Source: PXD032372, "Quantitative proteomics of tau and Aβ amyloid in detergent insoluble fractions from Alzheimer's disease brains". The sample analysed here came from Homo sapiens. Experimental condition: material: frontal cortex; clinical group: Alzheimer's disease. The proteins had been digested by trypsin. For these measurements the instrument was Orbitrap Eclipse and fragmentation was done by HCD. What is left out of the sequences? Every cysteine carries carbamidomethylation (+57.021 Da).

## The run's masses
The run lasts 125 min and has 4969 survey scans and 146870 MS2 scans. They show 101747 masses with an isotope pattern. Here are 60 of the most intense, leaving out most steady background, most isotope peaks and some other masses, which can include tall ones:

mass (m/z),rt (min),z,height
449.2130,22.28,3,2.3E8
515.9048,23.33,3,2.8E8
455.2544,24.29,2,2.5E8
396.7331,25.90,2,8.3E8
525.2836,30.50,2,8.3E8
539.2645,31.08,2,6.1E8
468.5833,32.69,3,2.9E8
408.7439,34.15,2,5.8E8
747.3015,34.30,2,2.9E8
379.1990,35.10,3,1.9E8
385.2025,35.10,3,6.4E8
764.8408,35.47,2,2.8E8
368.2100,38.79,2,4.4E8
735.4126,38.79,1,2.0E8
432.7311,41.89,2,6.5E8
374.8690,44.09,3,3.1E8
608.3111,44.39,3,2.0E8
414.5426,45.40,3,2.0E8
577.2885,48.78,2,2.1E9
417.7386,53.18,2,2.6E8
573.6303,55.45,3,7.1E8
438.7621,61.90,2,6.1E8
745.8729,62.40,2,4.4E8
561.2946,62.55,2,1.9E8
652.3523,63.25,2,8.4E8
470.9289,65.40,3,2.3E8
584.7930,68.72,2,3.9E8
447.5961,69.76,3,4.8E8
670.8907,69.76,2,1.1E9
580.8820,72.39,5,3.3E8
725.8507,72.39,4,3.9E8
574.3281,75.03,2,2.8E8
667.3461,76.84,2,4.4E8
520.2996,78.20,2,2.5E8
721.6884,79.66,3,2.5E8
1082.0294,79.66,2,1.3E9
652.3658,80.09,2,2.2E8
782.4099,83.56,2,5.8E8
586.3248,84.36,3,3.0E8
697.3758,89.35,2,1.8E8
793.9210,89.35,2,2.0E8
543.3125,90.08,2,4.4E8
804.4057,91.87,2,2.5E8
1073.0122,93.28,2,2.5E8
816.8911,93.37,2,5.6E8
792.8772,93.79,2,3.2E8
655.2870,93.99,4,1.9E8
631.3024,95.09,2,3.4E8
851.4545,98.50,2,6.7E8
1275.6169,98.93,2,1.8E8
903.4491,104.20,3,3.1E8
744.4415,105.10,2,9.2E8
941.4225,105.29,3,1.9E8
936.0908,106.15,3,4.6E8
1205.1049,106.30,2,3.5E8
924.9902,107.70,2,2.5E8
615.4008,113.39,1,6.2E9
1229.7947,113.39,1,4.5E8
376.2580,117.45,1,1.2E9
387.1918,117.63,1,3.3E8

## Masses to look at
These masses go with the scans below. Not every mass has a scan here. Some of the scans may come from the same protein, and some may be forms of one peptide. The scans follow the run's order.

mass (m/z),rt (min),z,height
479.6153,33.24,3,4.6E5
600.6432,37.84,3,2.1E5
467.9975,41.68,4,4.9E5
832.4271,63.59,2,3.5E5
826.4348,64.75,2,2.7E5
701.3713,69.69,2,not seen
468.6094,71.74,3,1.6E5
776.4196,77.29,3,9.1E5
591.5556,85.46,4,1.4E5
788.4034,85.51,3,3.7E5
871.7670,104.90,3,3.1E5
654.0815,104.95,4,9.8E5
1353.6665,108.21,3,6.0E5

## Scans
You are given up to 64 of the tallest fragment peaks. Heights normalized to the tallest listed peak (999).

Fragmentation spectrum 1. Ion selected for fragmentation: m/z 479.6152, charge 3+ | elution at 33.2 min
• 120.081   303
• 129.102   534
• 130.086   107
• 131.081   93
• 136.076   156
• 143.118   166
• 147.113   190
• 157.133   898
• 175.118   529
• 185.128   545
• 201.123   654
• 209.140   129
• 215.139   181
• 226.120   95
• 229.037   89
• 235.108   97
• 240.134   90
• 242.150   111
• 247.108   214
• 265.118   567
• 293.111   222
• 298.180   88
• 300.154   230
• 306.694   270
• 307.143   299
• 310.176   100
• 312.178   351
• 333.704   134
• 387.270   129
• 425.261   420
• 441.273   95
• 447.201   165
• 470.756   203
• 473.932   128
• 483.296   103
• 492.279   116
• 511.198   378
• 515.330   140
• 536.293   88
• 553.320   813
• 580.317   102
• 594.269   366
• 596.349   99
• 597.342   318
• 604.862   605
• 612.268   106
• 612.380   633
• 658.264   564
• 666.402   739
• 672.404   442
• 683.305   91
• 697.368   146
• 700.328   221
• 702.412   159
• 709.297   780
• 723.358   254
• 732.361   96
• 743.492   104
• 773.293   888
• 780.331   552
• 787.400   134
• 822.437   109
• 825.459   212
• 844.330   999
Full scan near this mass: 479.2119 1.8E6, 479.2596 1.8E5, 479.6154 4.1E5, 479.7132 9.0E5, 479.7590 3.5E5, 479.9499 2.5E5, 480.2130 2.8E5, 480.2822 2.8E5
Matched peaks:
ion	m/z
y1 +R	175.118
y3 +LV	387.270
y4 +Q	515.330
y5 +P	612.380
y5^2	306.694
y8^2 +PQK	483.296
y10^2 +SR	604.862
y11^3 +L	441.273
b7	825.459
y5-NH3^2	298.180
y10-NH3^2	596.349
a2	201.123
Likeliest peptide: DLSRPQKPQLVR
Conf.: very high
Likely interfering peptide: IADFGM(ox)CK (2+, m/z 479.21): y1 147.113, b2 185.128, b3 300.154, y2 307.143, y4 511.198, y5 658.264, y6 773.293, y7 844.330

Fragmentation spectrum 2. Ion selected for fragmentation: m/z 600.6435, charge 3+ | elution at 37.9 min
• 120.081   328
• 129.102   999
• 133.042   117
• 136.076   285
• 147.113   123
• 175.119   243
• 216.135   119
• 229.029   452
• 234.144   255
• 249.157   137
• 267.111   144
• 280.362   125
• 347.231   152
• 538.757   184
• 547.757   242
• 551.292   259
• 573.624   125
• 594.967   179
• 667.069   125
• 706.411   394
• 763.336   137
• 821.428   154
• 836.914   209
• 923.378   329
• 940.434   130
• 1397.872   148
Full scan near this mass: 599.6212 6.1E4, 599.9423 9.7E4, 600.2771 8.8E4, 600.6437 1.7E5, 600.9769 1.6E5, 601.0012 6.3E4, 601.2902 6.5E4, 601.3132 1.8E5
Matched peaks:
ion	m/z
y1 +K	147.113
y2 +S	234.144
y3 +L	347.231
y6 +PYV	706.411
b11^2	547.757
y1-H2O	129.102
y2-H2O	216.135
b11-H2O^2	538.757
precursor-NH3^3	594.967
imm(Y)	136.076
Likeliest peptide: KGASGESFSKDPYVLSK
Conf.: high

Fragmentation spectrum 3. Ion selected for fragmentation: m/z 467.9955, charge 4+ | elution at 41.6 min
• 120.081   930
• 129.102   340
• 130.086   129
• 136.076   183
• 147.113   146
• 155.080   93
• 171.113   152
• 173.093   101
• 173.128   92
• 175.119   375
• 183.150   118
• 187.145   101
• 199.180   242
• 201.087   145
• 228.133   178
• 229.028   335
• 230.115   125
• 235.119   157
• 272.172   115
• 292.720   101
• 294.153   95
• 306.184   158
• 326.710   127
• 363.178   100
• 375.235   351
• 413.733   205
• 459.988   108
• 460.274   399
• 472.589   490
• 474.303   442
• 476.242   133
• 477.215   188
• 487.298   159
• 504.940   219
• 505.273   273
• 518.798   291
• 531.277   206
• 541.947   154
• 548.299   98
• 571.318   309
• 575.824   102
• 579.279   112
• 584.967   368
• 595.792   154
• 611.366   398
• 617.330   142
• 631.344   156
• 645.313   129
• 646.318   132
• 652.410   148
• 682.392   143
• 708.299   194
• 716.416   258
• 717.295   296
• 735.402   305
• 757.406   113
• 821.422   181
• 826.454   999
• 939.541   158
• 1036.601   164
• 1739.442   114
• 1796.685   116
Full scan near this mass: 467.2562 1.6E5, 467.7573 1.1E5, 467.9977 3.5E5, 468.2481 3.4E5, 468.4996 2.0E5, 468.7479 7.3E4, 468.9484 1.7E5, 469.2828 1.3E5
Matched peaks:
ion	m/z
y1 +R	175.119
y3 +SI	375.235
y4 +V	474.303
y5 +H	611.366
y5^2	306.184
y6 +A	682.392
y8 +GS	826.454
y8^2	413.733
y9 +L	939.541
y10 +P	1036.601
y10^2	518.798
y11^2 +N	575.824
y13^3 +HQ	472.589
y14^3 +P	504.940
y15^2 +E	821.422
b2 +VQ	228.133
y12-NH3^2	631.344
PHQ internal	363.178
y14^3 iso1	505.273
Likeliest peptide: VQEPHQNPLGSAHVSIR
Conf.: high

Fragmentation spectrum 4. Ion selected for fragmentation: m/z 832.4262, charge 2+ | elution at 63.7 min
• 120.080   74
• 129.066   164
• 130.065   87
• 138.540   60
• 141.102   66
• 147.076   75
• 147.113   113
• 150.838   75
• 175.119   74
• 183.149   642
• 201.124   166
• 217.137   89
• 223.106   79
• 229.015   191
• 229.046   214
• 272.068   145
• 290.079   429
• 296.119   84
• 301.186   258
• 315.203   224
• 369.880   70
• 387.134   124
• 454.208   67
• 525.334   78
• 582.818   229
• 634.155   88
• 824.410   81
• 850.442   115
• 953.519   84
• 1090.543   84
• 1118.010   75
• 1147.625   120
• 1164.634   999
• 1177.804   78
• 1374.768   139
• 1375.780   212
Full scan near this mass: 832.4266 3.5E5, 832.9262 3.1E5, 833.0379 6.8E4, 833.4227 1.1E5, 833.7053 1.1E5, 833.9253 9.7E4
Matched peaks:
ion	m/z
y1 +K	147.113
y3 +PA	315.203
y5 +PI	525.334
y11	1164.634
y11^2	582.818
y13 +PI	1374.768
b2 +EC	290.079
b3 +P	387.134
y2-NH3	201.124
y11-NH3	1147.625
b2-H2O	272.068
y13 iso1	1375.780
Likeliest peptide: ECPIPNVQNSPIPAK
Conf.: high

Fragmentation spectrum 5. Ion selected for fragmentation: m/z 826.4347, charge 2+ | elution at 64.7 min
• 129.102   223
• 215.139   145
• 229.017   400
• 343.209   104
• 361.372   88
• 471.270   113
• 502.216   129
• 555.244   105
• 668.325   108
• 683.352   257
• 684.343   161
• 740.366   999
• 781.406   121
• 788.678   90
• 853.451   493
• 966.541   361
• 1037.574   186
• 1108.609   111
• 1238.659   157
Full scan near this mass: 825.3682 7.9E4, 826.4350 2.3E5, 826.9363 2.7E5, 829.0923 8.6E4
Matched peaks:
ion	m/z
y3 +PAR	343.209
y4 +Q	471.270
y6 +PD	683.352
y7 +G	740.366
y8 +L	853.451
y9 +L	966.541
y10 +A	1037.574
y11 +A	1108.609
b7-H2O	668.325
b8-H2O	781.406
Likeliest peptide: IATEEAALLGPDQPAR
Conf.: very high

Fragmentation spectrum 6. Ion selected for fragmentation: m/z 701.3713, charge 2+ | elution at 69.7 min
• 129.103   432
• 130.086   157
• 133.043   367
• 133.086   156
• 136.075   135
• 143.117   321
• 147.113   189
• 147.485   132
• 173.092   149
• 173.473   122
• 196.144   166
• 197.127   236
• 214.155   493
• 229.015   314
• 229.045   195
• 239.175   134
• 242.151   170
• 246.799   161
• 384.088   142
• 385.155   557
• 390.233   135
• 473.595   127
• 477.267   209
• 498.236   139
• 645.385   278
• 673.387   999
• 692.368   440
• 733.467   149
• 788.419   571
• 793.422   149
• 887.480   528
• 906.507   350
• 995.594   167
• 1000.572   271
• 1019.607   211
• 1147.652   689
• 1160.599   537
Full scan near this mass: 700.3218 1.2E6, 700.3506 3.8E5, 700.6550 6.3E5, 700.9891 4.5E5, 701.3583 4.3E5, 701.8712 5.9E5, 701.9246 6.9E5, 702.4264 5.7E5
Matched peaks:
ion	m/z
y1 +K	147.113
y4 +GSV	390.233
y5 +S	477.267
y7 +PV	673.387
y8 +D	788.419
y9 +V	887.480
y10 +L	1000.572
y11 +C	1160.599
b2 +QI	242.151
y1-H2O	129.103
y1-NH3	130.086
b3-NH3	385.155
b4-NH3	498.236
a2	214.155
precursor-H2O^2	692.368
PV internal	197.127
imm(C(cam))	133.043
Likeliest peptide: QICLVDPVSGSVK
Conf.: very high

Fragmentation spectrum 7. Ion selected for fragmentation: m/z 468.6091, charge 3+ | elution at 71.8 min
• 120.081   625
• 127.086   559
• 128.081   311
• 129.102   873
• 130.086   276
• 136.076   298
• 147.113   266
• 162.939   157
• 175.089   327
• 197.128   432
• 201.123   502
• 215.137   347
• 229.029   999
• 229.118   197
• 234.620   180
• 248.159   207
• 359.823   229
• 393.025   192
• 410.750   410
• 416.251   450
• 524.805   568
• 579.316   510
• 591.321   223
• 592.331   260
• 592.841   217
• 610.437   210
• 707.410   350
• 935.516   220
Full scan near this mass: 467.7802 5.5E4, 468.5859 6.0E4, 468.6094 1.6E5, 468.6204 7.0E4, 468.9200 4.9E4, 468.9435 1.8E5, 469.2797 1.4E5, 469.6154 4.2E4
Matched peaks:
ion	m/z
y1 +K	147.113
y2 +T	248.159
y4 +PA	416.251
y5 +Y	579.316
y6 +K	707.410
y7^2 +I	410.750
y8 +D	935.516
y9^2 +L	524.805
y1-H2O	129.102
y1-NH3	130.086
a2	215.137
imm(Y)	136.076
Likeliest peptide: ELILDIKYPATK
Conf.: very high

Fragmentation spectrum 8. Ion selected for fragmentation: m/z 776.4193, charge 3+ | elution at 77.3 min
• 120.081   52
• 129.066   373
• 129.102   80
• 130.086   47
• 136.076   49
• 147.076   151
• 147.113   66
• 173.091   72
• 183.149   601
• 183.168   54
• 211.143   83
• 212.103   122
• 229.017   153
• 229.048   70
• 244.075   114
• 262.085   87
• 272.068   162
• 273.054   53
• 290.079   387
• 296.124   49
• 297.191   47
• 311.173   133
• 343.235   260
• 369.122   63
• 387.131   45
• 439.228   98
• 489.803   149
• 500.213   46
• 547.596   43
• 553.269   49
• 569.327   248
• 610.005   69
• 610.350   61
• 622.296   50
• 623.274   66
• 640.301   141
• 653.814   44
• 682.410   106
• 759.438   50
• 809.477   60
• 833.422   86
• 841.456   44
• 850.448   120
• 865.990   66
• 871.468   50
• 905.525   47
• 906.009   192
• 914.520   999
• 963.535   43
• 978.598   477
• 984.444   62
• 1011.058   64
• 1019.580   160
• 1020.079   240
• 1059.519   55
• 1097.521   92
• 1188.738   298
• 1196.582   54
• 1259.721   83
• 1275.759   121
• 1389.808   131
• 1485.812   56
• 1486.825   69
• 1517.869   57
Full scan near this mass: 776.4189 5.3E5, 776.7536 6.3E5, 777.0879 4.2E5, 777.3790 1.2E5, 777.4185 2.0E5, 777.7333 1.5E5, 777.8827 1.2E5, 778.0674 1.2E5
Relative to scan 4, this peptide measures about 663.40 Da heavier. Recurring here: scan 4's b2, b3 and y1. Moved by the same mass, divided by the ion's charge: that scan's y3 to 978.598 (y9 here), y5 to 1188.738 (y11 here), y11^2 to 914.520 (y17^2 here).
Matched peaks:
ion	m/z
y1 +K	147.113
y3 +PV	343.235
y5 +PE	569.327
y6 +L	682.410
y9 +PAK	978.598
y9^2	489.803
y11 +PI	1188.738
y12 +S	1275.759
y13 +N	1389.808
y14 +Q	1517.869
y14^2	759.438
y16^2 +NV	865.990
y17^2 +P	914.520
y19^2 +PI	1019.580
b2 +EC	290.079
b3 +P	387.131
b4 +I	500.213
y1-H2O	129.102
y1-NH3	130.086
y17-H2O^2	905.525
y17-NH3^2	906.009
y19-NH3^2	1011.058
b2-H2O	272.068
b3-H2O	369.122
b16-NH3^2	871.468
a2	262.085
PI-CO internal	183.149
PI internal	211.143
PN internal	212.103
PAK internal	297.191
PNV internal	311.173
PNVQ internal	439.228
PNVQN internal	553.269
PNVQNS internal	640.301
y19^2 iso1	1020.079
Likeliest peptide: ECPIPNVQNSPIPAKLPEPVK
Conf.: very high

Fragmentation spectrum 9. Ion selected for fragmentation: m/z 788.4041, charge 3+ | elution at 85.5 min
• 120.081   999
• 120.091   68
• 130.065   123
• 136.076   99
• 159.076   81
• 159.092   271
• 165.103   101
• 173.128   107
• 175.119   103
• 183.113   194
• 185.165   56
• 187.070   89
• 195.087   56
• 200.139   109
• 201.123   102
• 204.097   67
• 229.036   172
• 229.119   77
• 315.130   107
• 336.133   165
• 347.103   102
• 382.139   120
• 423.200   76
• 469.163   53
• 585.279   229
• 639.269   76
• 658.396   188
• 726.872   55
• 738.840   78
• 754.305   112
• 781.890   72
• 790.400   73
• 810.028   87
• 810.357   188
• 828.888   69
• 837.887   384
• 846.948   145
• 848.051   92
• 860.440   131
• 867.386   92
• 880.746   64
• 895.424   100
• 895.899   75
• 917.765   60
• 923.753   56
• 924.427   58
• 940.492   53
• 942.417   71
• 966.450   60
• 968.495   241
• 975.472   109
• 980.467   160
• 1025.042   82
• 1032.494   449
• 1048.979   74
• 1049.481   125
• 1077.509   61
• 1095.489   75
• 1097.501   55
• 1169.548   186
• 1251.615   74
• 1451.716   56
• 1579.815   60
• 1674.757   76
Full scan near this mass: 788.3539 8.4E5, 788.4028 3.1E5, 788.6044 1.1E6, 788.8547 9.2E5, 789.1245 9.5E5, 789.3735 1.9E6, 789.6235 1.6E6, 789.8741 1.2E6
Matched peaks:
ion	m/z
y10	1251.615
y13 +QTV	1579.815
y13^2	790.400
y14^2 +I	846.948
y16^2 +GW	968.495
y17^2 +I	1025.042
b2 +DA	187.070
b3 +Q	315.130
y13-NH3^2	781.890
b8-NH3	895.424
b13-H2O	1451.716
a2	159.076
imm(W)	159.092
Likeliest peptide: DAQIGWIQTVEDLHERVPEK
Conf.: high

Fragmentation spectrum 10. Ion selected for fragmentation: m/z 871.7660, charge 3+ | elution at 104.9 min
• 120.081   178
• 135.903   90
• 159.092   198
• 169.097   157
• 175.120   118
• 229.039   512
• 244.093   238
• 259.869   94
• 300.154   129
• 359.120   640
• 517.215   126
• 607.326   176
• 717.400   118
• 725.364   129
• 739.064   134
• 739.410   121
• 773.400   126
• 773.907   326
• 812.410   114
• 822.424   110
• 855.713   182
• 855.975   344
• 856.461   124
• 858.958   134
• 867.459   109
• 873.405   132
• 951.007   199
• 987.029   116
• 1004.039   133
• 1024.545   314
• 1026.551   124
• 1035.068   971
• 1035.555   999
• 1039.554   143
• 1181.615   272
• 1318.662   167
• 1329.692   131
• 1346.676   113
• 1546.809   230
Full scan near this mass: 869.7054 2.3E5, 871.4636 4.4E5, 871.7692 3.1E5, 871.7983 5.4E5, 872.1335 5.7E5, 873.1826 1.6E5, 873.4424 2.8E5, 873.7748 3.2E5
Matched peaks:
ion	m/z
y1 +R	175.120
y10	1181.615
y11 +H	1318.662
y15^2	858.958
y17^2 +LA	951.007
y19^2 +PA	1035.068
b2 +DQ	244.093
b3 +D	359.120
y9-H2O	1026.551
DLA internal	300.154
imm(W)	159.092
Likeliest peptide: DQDWPALAVDLAHHLQVSEDVVR
Conf.: high

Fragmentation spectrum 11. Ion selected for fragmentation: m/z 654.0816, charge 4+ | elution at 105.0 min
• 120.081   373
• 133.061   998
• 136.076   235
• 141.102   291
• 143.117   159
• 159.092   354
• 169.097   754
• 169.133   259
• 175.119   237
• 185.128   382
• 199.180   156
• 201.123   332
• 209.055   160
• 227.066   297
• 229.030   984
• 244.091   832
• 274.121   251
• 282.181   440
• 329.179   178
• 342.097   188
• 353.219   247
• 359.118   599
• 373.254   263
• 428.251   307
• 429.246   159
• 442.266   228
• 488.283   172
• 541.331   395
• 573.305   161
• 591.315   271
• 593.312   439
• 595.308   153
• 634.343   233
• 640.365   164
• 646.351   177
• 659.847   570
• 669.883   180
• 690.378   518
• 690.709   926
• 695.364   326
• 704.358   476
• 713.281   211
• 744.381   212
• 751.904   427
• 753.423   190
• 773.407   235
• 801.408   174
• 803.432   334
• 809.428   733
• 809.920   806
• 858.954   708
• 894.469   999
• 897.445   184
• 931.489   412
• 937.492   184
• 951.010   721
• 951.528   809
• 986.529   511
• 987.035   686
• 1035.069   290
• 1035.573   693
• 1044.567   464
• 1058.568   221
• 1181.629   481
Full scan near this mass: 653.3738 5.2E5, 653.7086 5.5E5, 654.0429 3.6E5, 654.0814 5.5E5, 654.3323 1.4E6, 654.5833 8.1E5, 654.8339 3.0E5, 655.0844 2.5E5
The same neutral mass as scan 10, in a different charge state and at about the same time. Recurring here: scan 10's b2, b3, y1, y10, y15^2, y17^2 and y19^2.
Matched peaks:
ion	m/z
y1 +R	175.119
y3 +VV	373.254
y4 +D	488.283
y6 +SE	704.358
y7 +V	803.432
y8 +Q	931.489
y9 +L	1044.567
y10 +H	1181.629
y10^2	591.315
y11^2 +H	659.847
y12^2 +A	695.364
y13^2 +L	751.904
y14^2 +D	809.428
y15^2 +V	858.954
y16^2 +A	894.469
y17^2 +L	951.010
y17^3	634.343
y18^2 +A	986.529
y19^2 +P	1035.069
y19^3	690.378
y21^4 +DW	593.312
b2 +DQ	244.091
b3 +D	359.118
b6 +WPA	713.281
b2-NH3	227.066
b3-NH3	342.097
b16-NH3^2	897.445
PA-CO internal	141.102
PA internal	169.097
AL internal	185.128
PAL internal	282.181
PALA internal	353.219
LQVS internal	428.251
imm(W)	159.092
y19^3 iso1	690.709
y18^2 iso1	987.035
y19^2 iso1	1035.573
Likeliest peptide: DQDWPALAVDLAHHLQVSEDVVR
Conf.: very high

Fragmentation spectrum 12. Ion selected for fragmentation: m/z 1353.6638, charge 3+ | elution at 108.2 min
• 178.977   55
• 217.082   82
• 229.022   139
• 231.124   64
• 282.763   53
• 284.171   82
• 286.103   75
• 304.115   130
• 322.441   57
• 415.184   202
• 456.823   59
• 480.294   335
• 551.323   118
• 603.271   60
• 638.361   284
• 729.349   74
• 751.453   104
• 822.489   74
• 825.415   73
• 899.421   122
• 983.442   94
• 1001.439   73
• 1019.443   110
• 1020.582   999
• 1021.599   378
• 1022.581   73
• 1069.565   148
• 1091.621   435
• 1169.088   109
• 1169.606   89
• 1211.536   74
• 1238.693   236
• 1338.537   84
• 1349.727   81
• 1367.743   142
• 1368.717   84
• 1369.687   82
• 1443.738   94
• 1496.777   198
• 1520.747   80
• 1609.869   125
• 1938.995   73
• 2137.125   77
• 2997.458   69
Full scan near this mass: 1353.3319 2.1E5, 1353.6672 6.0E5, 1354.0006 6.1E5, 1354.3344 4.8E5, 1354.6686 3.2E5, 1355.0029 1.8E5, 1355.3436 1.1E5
Matched peaks:
ion	m/z
y2 +HK	284.171
y4 +PV	480.294
y5 +A	551.323
y6 +S	638.361
y7 +I	751.453
y8 +A	822.489
y10 +PT	1020.582
y11 +A	1091.621
y12 +F	1238.693
y13 +E	1367.743
y14 +E	1496.777
y15 +L	1609.869
y18 +TDL	1938.995
y20 +PT	2137.125
y22^2 +SN	1169.606
b2 +TD	217.082
b3 +S	304.115
b10	1019.443
y13-H2O	1349.727
b3-H2O	286.103
b10-H2O	1001.439
PTTD internal	415.184
Likeliest peptide: TDSLTGEDSLLDCSLLSNPTTDLLEEFAPTAISAPVHK as its M+1 isotope
Conf.: high

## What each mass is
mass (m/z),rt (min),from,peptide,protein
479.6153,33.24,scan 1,DLSRPQKPQLVR,HIVEP2
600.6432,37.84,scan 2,KGASGESFSKDPYVLSK,HIVEP2
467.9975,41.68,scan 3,VQEPHQNPLGSAHVSIR,HIVEP2
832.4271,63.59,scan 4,ECPIPNVQNSPIPAK,AAK1
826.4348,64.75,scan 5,IATEEAALLGPDQPAR,HIVEP2
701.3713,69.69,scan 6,QICLVDPVSGSVK,RAB3GAP2
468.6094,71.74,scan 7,ELILDIKYPATK,RAB3GAP2
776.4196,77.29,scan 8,ECPIPNVQNSPIPAKLPEPVK,AAK1
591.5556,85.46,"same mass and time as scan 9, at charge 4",DAQIGWIQTVEDLHERVPEK,RAB3GAP2
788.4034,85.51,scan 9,DAQIGWIQTVEDLHERVPEK,RAB3GAP2
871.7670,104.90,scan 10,DQDWPALAVDLAHHLQVSEDVVR,RAB3GAP2
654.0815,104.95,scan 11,DQDWPALAVDLAHHLQVSEDVVR,RAB3GAP2
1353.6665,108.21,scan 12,TDSLTGEDSLLDCSLLSNPTTDLLEEFAPTAISAPVHK as its M+1 isotope,AAK1

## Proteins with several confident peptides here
- Scans 1, 2, 3 and 5: 4 peptides of Transcription factor HIVEP2 (HIVEP2, P31629). These scans cover residues 1486-1497, 2264-2280 and 2338-2370 of its 2446 residues.
- Scans 4, 8 and 12: 3 peptides of AP2-associated protein kinase 1 (AAK1, Q2M2I8). These scans cover residues 318-338 and 856-893 of its 961 residues.
- Scans 6, 7, 9, 10 and 11: 4 peptides of Rab3 GTPase-activating protein non-catalytic subunit (RAB3GAP2, Q9H2M9). These scans cover residues 427-446, 521-533, 580-591 and 1249-1271 of its 1393 residues.